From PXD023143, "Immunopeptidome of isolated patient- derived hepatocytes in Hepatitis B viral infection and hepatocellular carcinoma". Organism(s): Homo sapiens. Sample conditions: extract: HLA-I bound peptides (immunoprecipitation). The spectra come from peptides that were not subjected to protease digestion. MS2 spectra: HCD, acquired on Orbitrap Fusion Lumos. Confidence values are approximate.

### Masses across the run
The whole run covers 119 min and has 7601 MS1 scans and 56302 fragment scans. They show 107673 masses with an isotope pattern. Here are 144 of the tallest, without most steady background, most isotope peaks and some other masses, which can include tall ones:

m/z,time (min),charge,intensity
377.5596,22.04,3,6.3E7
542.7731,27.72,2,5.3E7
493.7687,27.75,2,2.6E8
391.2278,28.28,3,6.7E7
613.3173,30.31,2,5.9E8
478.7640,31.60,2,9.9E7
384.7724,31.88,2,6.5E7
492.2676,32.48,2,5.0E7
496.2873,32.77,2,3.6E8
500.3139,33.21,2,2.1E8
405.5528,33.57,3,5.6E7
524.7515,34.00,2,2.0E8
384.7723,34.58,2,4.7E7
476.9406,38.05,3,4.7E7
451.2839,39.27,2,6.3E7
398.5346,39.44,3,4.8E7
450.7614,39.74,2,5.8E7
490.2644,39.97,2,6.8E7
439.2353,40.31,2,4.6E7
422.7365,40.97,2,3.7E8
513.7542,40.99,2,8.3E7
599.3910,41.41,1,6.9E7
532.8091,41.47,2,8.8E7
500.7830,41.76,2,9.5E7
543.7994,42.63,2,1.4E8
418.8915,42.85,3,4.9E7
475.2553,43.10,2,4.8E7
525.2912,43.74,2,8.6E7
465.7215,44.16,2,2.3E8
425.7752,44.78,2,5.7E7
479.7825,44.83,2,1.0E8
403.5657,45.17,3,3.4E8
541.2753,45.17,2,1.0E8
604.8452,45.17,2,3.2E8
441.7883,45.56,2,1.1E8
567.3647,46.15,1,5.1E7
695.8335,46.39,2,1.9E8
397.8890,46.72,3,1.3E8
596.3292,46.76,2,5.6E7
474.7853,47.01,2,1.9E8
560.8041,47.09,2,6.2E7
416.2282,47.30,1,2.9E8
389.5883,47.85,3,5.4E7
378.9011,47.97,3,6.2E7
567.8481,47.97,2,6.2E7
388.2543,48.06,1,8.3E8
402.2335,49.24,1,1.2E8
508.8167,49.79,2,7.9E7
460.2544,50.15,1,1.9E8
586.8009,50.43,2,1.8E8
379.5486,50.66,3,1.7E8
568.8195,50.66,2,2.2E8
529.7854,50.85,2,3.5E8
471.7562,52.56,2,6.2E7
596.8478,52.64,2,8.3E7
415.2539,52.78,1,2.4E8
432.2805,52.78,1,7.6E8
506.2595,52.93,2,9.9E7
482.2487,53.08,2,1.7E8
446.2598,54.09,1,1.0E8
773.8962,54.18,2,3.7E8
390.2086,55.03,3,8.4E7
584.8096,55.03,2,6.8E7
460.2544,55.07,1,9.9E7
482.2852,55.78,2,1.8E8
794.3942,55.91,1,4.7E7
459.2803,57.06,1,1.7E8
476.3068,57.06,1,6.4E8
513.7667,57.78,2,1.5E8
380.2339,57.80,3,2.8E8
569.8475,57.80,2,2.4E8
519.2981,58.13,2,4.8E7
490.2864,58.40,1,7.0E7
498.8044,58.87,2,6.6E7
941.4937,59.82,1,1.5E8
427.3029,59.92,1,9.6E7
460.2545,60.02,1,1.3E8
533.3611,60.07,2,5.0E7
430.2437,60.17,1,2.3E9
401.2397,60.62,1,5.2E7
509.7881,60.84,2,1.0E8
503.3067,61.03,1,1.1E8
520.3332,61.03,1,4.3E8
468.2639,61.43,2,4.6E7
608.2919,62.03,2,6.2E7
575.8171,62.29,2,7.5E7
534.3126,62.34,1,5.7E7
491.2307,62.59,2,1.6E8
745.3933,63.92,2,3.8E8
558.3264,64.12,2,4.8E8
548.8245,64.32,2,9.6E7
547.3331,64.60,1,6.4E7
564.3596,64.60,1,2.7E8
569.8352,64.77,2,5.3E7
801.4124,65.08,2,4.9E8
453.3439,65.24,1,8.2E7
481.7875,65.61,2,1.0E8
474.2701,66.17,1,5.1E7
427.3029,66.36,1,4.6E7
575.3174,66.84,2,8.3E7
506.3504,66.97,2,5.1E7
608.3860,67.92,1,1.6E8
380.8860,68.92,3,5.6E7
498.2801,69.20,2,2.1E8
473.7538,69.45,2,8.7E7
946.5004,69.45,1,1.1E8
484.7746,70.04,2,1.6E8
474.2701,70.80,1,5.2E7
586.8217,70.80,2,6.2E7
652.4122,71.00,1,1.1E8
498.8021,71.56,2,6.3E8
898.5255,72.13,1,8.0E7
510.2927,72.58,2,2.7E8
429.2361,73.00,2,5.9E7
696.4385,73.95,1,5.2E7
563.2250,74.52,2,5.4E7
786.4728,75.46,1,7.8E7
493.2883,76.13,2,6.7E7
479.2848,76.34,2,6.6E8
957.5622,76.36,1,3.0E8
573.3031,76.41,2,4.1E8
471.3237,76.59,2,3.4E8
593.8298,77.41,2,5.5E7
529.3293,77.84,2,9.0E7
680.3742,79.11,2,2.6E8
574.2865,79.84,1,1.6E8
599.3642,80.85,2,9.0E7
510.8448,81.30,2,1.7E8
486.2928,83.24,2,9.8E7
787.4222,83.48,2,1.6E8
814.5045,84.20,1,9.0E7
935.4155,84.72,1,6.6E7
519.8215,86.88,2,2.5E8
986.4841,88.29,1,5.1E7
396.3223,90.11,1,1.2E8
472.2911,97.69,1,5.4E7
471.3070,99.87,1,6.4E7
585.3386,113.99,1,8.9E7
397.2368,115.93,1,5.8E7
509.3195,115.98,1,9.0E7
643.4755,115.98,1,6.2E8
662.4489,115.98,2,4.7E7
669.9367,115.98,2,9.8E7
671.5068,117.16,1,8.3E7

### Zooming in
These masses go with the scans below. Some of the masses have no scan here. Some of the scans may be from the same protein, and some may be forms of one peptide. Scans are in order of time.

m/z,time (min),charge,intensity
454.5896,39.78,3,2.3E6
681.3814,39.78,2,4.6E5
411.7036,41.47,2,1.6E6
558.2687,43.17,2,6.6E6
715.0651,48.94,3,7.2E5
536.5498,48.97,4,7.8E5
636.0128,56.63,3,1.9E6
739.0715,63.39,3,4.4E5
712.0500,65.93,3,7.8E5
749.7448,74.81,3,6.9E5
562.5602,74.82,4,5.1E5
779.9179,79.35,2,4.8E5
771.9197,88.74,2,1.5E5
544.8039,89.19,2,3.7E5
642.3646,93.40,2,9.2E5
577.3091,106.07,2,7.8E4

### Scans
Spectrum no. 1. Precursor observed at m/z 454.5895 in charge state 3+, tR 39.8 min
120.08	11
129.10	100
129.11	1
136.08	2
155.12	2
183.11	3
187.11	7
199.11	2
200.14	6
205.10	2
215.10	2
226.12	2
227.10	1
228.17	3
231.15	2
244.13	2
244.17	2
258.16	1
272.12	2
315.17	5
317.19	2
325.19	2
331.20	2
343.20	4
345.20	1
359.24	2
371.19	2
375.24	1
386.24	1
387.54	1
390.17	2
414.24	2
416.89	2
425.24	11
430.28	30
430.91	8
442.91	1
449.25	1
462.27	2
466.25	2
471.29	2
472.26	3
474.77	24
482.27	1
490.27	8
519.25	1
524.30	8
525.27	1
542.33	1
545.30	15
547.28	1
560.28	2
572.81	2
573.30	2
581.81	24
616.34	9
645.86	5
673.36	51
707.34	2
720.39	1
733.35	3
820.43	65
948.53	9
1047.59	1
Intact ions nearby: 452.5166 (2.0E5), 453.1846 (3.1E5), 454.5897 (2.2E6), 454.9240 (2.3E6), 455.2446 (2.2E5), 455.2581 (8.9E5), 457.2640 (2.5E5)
Annotated peaks: 359.24 (y(3) +RAL), 430.28 (y(4) +A), 545.30 (y(5) +D), 616.34 (y(6) +A), 673.36 (y(7) +G), 820.43 (y(8) +F), 948.53 (y(9) +K), 474.77 (y(9)^2+), 1047.59 (y(10) +V), 524.30 (y(10)^2+), 581.81 (y(11)^2+ +D), 645.86 (y(12)^2+ +K), 430.91 (y(12)^3+), 200.14 (b(2) +AK), 315.17 (b(3) +D), 414.24 (b(4) +V), 542.33 (b(5) +K), 345.20 (b(6)^2+ +F), 466.25 (y(9)-NH3^2+), 572.81 (y(11)-H2O^2+), 573.30 (y(11)-NH3^2+), 183.11 (b(2)-NH3), 199.11 (b(4)-NH3^2+), 386.24 (a(4)), 187.11 (int DV-CO), 205.10 (int FG), 215.10 (int DV), 228.17 (int VK), 244.13 (int KD), 343.20 (int KDV), 375.24 (int VKF), 471.29 (int KDVK), 490.27 (int DVKF), 120.08 (Imm-F)
Peptide matches:
* AKDVKFGADARAL (0.99)

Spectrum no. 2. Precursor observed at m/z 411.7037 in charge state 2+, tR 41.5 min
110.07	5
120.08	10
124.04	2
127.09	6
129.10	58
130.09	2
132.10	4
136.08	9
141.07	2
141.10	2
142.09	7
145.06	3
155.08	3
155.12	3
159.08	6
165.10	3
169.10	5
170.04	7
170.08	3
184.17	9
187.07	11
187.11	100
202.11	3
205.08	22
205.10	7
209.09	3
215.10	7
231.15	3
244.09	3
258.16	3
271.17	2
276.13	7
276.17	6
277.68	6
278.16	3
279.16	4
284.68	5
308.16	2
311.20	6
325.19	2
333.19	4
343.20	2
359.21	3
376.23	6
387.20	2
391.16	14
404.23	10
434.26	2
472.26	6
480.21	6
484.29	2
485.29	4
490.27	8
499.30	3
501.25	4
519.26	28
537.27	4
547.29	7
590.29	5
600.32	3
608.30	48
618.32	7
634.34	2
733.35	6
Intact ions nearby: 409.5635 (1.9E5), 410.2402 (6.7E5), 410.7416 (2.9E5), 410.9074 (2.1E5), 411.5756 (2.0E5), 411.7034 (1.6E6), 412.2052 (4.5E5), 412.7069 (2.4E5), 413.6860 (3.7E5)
Annotated peaks: 205.08 (y(2) +DA), 480.21 (y(5) +FGA), 608.30 (y(6) +K), 215.10 (b(2) +DV), 343.20 (b(3) +K), 490.27 (b(4) +F), 547.29 (b(5) +G), 618.32 (b(6) +A), 733.35 (b(7) +D), 187.07 (y(2)-H2O), 590.29 (y(6)-H2O), 325.19 (b(3)-H2O), 472.26 (b(4)-H2O), 600.32 (b(6)-H2O), 187.11 (a(2)), 205.10 (int FG), 244.09 (int GAD), 276.13 (int FGA), 276.17 (int KF), 333.19 (int KFG), 391.16 (int FGAD), 404.23 (int KFGA), 120.08 (Imm-F)
Peptide matches:
* DVKFGADA (0.99)

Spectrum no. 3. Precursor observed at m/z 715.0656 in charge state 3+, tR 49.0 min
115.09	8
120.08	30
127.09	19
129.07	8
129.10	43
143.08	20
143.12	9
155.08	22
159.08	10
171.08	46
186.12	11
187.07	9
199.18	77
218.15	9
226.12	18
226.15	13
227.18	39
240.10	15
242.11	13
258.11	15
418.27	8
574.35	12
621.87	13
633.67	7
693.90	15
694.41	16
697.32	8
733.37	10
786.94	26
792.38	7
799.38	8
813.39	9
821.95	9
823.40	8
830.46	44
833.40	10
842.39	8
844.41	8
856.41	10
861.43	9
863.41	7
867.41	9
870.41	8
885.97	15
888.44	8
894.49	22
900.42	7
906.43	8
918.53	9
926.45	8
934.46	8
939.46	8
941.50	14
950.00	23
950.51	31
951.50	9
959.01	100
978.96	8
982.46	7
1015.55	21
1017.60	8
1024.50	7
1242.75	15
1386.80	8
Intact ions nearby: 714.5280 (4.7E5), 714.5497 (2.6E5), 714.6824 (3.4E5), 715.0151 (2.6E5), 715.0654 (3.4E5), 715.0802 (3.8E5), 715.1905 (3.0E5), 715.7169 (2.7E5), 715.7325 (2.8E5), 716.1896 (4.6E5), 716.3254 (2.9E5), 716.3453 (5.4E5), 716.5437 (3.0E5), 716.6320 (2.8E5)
Annotated peaks: 218.15 (y(2) +AK), 418.27 (y(4) +TV), 574.35 (y(6) +GV), 918.53 (y(9) +TKD), 1017.60 (y(10) +V), 1242.75 (y(12) +PK), 621.87 (y(12)^2+), 1386.80 (y(14) +GS), 693.90 (y(14)^2+), 786.94 (y(15)^2+ +W), 830.46 (y(16)^2+ +S), 894.49 (y(17)^2+ +Q), 959.01 (y(18)^2+ +E), 1015.55 (y(19)^2+ +I), 227.18 (b(2) +II), 129.10 (y(1)-H2O), 821.95 (y(16)-NH3^2+), 885.97 (y(17)-NH3^2+), 950.00 (y(18)-H2O^2+), 199.18 (a(2)), 226.15 (int PK), 240.10 (int EQ-H2O), 242.11 (int GSP), 258.11 (int EQ), 694.41 (y(14)^2+ iso1), 950.51 (y(18)-H2O^2+ iso1)
Peptide matches:
* IIEQSWGSPKVTKDGVTVAK (0.99)

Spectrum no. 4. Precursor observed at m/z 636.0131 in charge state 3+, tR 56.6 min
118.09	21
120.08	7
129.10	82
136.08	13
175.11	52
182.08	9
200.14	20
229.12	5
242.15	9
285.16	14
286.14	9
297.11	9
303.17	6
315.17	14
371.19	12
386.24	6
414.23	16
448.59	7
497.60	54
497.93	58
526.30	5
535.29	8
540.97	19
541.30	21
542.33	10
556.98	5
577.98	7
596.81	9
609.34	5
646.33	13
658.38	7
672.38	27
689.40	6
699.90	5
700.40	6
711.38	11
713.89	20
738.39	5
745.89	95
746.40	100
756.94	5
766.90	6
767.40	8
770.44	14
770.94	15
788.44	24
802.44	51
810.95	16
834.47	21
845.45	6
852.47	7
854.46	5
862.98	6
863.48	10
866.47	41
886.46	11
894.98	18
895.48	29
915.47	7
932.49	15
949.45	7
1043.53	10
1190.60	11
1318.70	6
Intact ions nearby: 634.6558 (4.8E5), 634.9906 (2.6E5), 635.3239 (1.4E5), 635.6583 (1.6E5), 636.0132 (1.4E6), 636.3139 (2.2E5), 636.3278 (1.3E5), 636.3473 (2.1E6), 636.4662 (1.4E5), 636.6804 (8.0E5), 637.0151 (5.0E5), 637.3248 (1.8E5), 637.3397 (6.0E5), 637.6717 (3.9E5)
Compared with scan 1, the neutral mass is about 544.27 Da heavier. The peaks in common include that scan's b(2), b(3), b(4) and b(5).
Annotated peaks: 118.09 (y(1) +V), 175.11 (y(2) +G), 303.17 (y(3) +Q), 200.14 (b(2) +AK), 315.17 (b(3) +D), 414.23 (b(4) +V), 542.33 (b(5) +K), 689.40 (b(6) +F), 932.49 (b(9) +GAD), 672.38 (b(13)^2+), 745.89 (b(14)^2+ +M[Oxidation]), 802.44 (b(15)^2+ +L), 866.47 (b(16)^2+ +Q), 894.98 (b(17)^2+ +G), 285.16 (y(3)-H2O), 286.14 (y(3)-NH3), 738.39 (y(14)-NH3^2+), 386.24 (a(4)), 120.08 (Imm-F), 746.40 (b(14)^2+ iso1), 895.48 (b(17)^2+ iso1)
Peptide matches:
* AKDVKFGADARALM[Oxidation]LQGV (0.99)

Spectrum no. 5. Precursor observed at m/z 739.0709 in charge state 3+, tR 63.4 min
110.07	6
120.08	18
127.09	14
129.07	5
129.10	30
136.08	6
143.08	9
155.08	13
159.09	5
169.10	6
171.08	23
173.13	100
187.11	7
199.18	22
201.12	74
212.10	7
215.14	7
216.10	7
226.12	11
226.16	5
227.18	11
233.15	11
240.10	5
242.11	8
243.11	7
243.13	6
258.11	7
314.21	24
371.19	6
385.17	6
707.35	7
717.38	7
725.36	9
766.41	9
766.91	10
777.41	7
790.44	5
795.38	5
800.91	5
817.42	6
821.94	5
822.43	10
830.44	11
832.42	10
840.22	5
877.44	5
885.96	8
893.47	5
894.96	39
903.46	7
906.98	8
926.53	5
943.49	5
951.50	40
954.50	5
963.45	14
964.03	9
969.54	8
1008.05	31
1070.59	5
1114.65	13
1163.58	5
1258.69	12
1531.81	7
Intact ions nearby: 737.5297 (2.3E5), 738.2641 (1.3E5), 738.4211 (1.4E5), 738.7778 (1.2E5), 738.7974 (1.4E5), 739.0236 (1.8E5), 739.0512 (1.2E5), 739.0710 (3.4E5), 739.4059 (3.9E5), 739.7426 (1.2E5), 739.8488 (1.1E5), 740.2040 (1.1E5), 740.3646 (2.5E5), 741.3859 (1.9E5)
Annotated peaks: 790.44 (y(8)), 1114.65 (y(11) +PKV), 1258.69 (y(13) +GS), 1531.81 (y(15) +SW), 766.41 (y(15)^2+), 830.44 (y(16)^2+ +Q), 894.96 (y(17)^2+ +E), 951.50 (y(18)^2+ +I), 1008.05 (y(19)^2+ +I), 201.12 (b(2) +TV), 314.21 (b(3) +I), 885.96 (y(17)-H2O^2+), 173.13 (a(2)), 199.18 (int II-CO), 215.14 (int IE-CO), 216.10 (int QS), 226.16 (int PK), 227.18 (int II), 240.10 (int EQ-H2O), 242.11 (int GSP), 243.13 (int IE), 258.11 (int EQ), 371.19 (int IEQ), 159.09 (Imm-W), 766.91 (y(15)^2+ iso1)
Peptide matches:
* TVIIEQSWGSPKVTKDGVTVA (0.90)

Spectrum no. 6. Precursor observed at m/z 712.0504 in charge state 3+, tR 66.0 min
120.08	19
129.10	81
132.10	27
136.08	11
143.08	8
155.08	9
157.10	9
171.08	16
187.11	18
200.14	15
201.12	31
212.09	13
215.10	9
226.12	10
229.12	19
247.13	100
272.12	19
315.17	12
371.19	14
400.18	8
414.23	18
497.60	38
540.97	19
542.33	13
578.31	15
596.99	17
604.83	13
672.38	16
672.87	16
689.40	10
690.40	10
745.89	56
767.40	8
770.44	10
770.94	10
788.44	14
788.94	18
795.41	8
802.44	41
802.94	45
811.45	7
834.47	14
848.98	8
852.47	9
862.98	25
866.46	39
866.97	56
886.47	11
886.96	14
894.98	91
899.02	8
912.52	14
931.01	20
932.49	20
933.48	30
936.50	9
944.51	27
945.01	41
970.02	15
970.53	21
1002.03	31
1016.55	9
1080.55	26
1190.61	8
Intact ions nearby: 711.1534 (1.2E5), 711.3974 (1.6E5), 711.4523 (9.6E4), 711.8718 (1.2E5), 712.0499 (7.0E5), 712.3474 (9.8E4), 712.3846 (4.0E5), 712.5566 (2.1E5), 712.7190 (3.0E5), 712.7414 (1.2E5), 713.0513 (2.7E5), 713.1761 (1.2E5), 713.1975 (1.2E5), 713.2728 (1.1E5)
Relative to scan 4, this peptide measures about 228.11 Da heavier. Recurring here: that scan's b(5), b(6), b(9), b(13)^2+, b(14)^2+, b(15)^2+, b(16)^2+ and b(17)^2+.
Annotated peaks: 132.10 (y(1) +L), 247.13 (y(2) +D), 200.14 (b(2) +AK), 315.17 (b(3) +D), 414.23 (b(4) +V), 542.33 (b(5) +K), 689.40 (b(6) +F), 932.49 (b(9) +GAD), 672.38 (b(13)^2+), 745.89 (b(14)^2+ +M[Oxidation]), 802.44 (b(15)^2+ +L), 866.46 (b(16)^2+ +Q), 894.98 (b(17)^2+ +G), 944.51 (b(18)^2+ +V), 1002.03 (b(19)^2+ +D), 229.12 (y(2)-H2O), 886.47 (y(8)-H2O), 129.10 (int GV-CO), 157.10 (int GV), 187.11 (int DV-CO), 215.10 (int DV), 272.12 (int GVD), 400.18 (int QGVD), 120.08 (Imm-F), 802.94 (b(15)^2+ iso1), 866.97 (b(16)^2+ iso1), 945.01 (b(18)^2+ iso1)
Peptide matches:
* AKDVKFGADARALM[Oxidation]LQGVDL (0.99)

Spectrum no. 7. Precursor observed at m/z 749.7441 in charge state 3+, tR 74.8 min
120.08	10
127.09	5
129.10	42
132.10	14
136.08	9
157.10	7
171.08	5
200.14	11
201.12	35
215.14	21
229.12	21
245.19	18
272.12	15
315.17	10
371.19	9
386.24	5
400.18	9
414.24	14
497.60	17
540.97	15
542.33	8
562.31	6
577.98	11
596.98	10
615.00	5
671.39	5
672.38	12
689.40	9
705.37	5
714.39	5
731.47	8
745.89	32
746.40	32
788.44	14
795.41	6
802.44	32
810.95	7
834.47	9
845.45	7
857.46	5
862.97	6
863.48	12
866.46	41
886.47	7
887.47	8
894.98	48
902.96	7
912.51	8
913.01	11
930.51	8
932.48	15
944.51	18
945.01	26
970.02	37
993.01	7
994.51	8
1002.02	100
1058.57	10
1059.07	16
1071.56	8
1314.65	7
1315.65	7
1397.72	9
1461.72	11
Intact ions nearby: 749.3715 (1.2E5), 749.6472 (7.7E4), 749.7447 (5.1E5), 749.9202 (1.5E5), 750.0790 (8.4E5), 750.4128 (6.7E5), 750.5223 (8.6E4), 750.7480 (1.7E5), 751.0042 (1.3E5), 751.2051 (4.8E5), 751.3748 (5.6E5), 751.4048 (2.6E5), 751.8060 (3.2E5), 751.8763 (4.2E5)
Relative to scan 6, this peptide measures about 113.08 Da heavier. The peaks in common include scan 6's b(13)^2+, b(14)^2+, b(15)^2+, b(16)^2+, b(17)^2+, b(18)^2+, b(19)^2+ and y(1).
Annotated peaks: 132.10 (y(1) +L), 245.19 (y(2) +L), 200.14 (b(2) +AK), 315.17 (b(3) +D), 414.24 (b(4) +V), 542.33 (b(5) +K), 689.40 (b(6) +F), 932.48 (b(9) +GAD), 672.38 (b(13)^2+), 745.89 (b(14)^2+ +M[Oxidation]), 802.44 (b(15)^2+ +L), 866.46 (b(16)^2+ +Q), 894.98 (b(17)^2+ +G), 944.51 (b(18)^2+ +V), 1002.02 (b(19)^2+ +D), 1058.57 (b(20)^2+ +L), 886.47 (y(8)-H2O), 671.39 (b(6)-H2O), 857.46 (b(16)-H2O^2+), 993.01 (b(19)-H2O^2+), 386.24 (a(4)), 129.10 (int GV-CO), 157.10 (int GV), 201.12 (int DL-CO), 229.12 (int DL), 272.12 (int GVD), 400.18 (int QGVD), 120.08 (Imm-F), 746.40 (b(14)^2+ iso1), 945.01 (b(18)^2+ iso1), 1059.07 (b(20)^2+ iso1)
Peptide matches:
* AKDVKFGADARALM[Oxidation]LQGVDLL (0.99)

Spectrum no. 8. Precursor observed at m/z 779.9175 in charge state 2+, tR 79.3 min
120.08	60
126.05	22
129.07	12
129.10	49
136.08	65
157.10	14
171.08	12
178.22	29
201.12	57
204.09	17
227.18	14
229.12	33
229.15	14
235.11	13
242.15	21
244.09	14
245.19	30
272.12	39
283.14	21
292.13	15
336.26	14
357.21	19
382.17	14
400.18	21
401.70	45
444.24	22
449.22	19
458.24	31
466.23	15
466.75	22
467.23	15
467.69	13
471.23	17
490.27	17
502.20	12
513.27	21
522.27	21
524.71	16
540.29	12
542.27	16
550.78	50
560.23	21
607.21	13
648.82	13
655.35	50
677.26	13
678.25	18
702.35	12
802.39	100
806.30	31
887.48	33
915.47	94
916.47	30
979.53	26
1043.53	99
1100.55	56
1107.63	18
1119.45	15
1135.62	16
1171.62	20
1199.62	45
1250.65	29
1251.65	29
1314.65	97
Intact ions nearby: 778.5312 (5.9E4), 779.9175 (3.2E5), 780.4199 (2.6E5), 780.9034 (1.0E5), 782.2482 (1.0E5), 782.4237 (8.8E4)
Compared with scan 7, the neutral mass is about 688.39 Da lighter. Shared peaks include scan 7's y(2). Moved by the same mass, divided by the ion's charge: scan 7's b(9) to 244.09 (b(3) here), b(14)^2+ to 401.70 (b(8)^2+ here), b(15)^2+ to 458.24 (b(9)^2+ here), b(16)^2+ to 522.27 (b(10)^2+ here), b(17)^2+ to 550.78 (b(11)^2+ here).
Annotated peaks: 245.19 (y(2) +LL), 129.07 (b(2) +GA), 244.09 (b(3) +D), 471.23 (b(5) +AR), 542.27 (b(6) +A), 655.35 (b(7) +L), 802.39 (b(8) +M[Oxidation]), 401.70 (b(8)^2+), 915.47 (b(9) +L), 458.24 (b(9)^2+), 1043.53 (b(10) +Q), 522.27 (b(10)^2+), 1100.55 (b(11) +G), 550.78 (b(11)^2+), 1199.62 (b(12) +V), 1314.65 (b(13) +D), 227.18 (y(2)-H2O), 979.53 (b(10)-CH4SO), 513.27 (b(10)-H2O^2+), 1135.62 (b(12)-CH4SO), 1250.65 (b(13)-CH4SO), 648.82 (b(13)-H2O^2+), 887.48 (a(9)), 129.10 (int GV-CO), 157.10 (int GV), 201.12 (int DL-CO), 229.12 (int DL), 242.15 (int LQ), 272.12 (int GVD), 400.18 (int QGVD), 1251.65 (b(13)-CH4SO iso1)
Peptide matches:
* GADARALM[Oxidation]LQGVDLL (0.99)

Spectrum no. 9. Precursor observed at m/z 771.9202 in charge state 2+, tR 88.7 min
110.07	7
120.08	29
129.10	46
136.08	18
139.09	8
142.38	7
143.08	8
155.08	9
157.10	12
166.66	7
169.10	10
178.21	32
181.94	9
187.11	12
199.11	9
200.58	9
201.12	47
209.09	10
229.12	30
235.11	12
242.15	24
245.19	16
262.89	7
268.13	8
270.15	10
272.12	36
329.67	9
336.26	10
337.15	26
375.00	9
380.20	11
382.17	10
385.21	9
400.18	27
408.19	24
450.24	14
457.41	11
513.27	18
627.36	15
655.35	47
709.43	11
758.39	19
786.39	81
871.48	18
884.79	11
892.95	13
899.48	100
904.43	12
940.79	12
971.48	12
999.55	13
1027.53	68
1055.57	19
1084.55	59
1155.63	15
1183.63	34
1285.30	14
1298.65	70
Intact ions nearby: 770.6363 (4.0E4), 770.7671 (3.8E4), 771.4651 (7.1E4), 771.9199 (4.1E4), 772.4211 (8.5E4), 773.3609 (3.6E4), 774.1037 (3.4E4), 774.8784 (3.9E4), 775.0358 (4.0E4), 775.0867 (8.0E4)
Against scan 8, the neutral mass is about 15.99 Da lighter. The peaks in common include that scan's b(7) and y(2). Shifted by that mass, divided by the ion's charge: scan 8's b(8) to 786.39, b(9) to 899.48, b(9)^2+ to 450.24, b(10) to 1027.53, b(11) to 1084.55.
Annotated peaks: 245.19 (y(2) +LL), 655.35 (b(7)), 786.39 (b(8) +M), 899.48 (b(9) +L), 450.24 (b(9)^2+), 1027.53 (b(10) +Q), 1084.55 (b(11) +G), 1183.63 (b(12) +V), 1298.65 (b(13) +D), 627.36 (a(7)), 758.39 (a(8)), 871.48 (a(9)), 1155.63 (a(12)), 129.10 (int GV-CO), 157.10 (int GV), 201.12 (int DL-CO), 229.12 (int DL), 242.15 (int LQ), 272.12 (int GVD), 385.21 (int GVDL), 400.18 (int QGVD)
Peptide matches:
* GADARALMLQGVDLL (0.99)

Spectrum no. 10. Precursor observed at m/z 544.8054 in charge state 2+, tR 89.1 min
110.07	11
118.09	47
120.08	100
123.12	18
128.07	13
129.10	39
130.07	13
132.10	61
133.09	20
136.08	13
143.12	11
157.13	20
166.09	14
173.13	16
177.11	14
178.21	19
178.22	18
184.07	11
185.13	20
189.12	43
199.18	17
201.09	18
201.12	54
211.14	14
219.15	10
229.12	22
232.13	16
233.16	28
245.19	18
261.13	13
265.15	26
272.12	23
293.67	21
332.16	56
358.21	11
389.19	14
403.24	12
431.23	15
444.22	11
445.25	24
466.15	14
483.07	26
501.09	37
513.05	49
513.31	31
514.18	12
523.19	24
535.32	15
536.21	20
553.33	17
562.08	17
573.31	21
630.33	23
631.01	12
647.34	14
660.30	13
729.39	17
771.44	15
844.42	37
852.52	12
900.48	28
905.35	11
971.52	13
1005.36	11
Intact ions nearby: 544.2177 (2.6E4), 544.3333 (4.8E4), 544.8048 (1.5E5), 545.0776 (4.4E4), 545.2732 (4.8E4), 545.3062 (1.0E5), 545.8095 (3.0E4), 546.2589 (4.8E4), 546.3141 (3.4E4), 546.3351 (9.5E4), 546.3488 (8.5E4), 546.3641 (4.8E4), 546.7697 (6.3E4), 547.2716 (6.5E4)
Relative to scan 8, the neutral mass is about 470.22 Da lighter. Recurring here: scan 8's y(2). Shifted by that mass: scan 8's b(7) to 185.13 (b(2) here), b(8) to 332.16 (b(3) here), b(9) to 445.25 (b(4) here), b(10) to 573.31 (b(5) here), b(11) to 630.33 (b(6) here).
Annotated peaks: 132.10 (y(1) +L), 245.19 (y(2) +L), 185.13 (b(2) +AL), 332.16 (b(3) +M[Oxidation]), 445.25 (b(4) +L), 573.31 (b(5) +Q), 630.33 (b(6) +G), 729.39 (b(7) +V), 844.42 (b(8) +D), 157.13 (a(2)), 272.12 (int GVD), 389.19 (int M[Oxidation]LQ)
Peptide matches:
* ALM[Oxidation]LQGVDLL (0.99)

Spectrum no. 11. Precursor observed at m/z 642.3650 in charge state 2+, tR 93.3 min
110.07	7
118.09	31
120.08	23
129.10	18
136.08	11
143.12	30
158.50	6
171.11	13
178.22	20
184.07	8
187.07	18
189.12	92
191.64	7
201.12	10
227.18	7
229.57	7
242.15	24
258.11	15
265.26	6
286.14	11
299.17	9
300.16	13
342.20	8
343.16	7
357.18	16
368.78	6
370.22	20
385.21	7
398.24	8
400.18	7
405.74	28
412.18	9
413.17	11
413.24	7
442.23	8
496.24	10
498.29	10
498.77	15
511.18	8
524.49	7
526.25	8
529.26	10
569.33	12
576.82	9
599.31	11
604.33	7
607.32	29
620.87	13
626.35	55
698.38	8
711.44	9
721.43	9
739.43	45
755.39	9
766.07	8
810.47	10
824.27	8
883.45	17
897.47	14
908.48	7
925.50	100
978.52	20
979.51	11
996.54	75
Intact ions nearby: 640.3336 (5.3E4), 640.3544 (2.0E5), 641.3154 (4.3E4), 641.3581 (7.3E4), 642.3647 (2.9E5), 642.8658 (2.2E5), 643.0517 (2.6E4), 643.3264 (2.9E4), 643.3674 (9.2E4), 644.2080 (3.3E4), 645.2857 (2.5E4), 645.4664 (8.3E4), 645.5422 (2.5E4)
Annotated peaks: 118.09 (y(1) +V), 189.12 (y(2) +A), 242.15 (b(2) +LQ), 299.17 (b(3) +G), 398.24 (b(4) +V), 626.35 (b(6) +DL), 739.43 (b(7) +L), 810.47 (b(8) +A), 925.50 (b(9) +D), 996.54 (b(10) +A), 171.11 (y(2)-H2O), 496.24 (b(5)-NH3), 721.43 (b(7)-H2O), 908.48 (b(9)-NH3), 978.52 (b(10)-H2O), 979.51 (b(10)-NH3), 711.44 (a(7)), 187.07 (int AD), 227.18 (int LL), 258.11 (int ADA), 286.14 (int DAV), 300.16 (int LAD), 342.20 (int DLL), 357.18 (int ADAV), 385.21 (int GVDL), 400.18 (int QGVD), 413.24 (int DLLA)
Peptide matches:
* LQGVDLLADAVAV (0.99)

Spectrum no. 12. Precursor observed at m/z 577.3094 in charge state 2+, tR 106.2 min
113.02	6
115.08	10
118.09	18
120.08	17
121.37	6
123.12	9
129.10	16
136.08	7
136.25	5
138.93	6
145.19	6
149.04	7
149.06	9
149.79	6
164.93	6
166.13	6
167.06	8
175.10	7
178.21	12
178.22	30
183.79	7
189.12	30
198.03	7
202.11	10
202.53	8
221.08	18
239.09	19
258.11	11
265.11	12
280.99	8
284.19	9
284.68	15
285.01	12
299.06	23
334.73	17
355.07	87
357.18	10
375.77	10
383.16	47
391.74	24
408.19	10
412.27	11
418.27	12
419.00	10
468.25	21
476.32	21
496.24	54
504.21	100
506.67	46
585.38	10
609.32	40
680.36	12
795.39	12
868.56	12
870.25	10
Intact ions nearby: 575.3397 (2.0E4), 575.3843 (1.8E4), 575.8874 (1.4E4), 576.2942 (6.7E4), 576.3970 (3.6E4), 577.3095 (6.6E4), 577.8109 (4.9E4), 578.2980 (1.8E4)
Compared with scan 11, this peptide measures about 130.11 Da lighter. Recurring here: scan 11's y(1) and y(2). Shifted by that mass: scan 11's b(6) to 496.24 (b(5) here), b(7) to 609.32 (b(6) here), b(8) to 680.36 (b(7) here), b(9) to 795.39 (b(8) here).
Annotated peaks: 118.09 (y(1) +V), 189.12 (y(2) +A), 383.16 (b(4)), 496.24 (b(5) +L), 609.32 (b(6) +L), 680.36 (b(7) +A), 795.39 (b(8) +D), 468.25 (a(5)), 258.11 (int ADA), 357.18 (int ADAV)
Peptide matches:
* [Gln->pyro-Glu]-QGVDLLADAVAV (0.99)

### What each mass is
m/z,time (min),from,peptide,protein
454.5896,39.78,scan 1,AKDVKFGADARAL,HSPD1
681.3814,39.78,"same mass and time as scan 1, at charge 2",AKDVKFGADARAL,HSPD1
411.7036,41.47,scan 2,DVKFGADA,HSPD1
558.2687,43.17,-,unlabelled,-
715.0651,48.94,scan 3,IIEQSWGSPKVTKDGVTVAK,HSPD1
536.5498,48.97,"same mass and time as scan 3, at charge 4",IIEQSWGSPKVTKDGVTVAK,HSPD1
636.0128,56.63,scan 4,AKDVKFGADARALM[Oxidation]LQGV,HSPD1
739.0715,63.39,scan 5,TVIIEQSWGSPKVTKDGVTVA,HSPD1
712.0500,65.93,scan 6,AKDVKFGADARALM[Oxidation]LQGVDL,HSPD1
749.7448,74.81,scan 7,AKDVKFGADARALM[Oxidation]LQGVDLL,HSPD1
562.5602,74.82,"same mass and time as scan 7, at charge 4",AKDVKFGADARALM[Oxidation]LQGVDLL,HSPD1
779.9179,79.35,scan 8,GADARALM[Oxidation]LQGVDLL,HSPD1
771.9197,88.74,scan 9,GADARALMLQGVDLL,HSPD1
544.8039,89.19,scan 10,ALM[Oxidation]LQGVDLL,HSPD1
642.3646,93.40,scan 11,LQGVDLLADAVAV,HSPD1
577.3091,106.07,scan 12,[Gln->pyro-Glu]-QGVDLLADAVAV,HSPD1

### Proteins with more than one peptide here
- Scans 1, 2, 3, 4, 5, 6, 7, 8, 9, 10, 11 and 12: 11 peptides of 60 kDa heat shock protein, mitochondrial (HSPD1, P10809). These scans cover residues 27-53 and 61-82 of its 573 residues.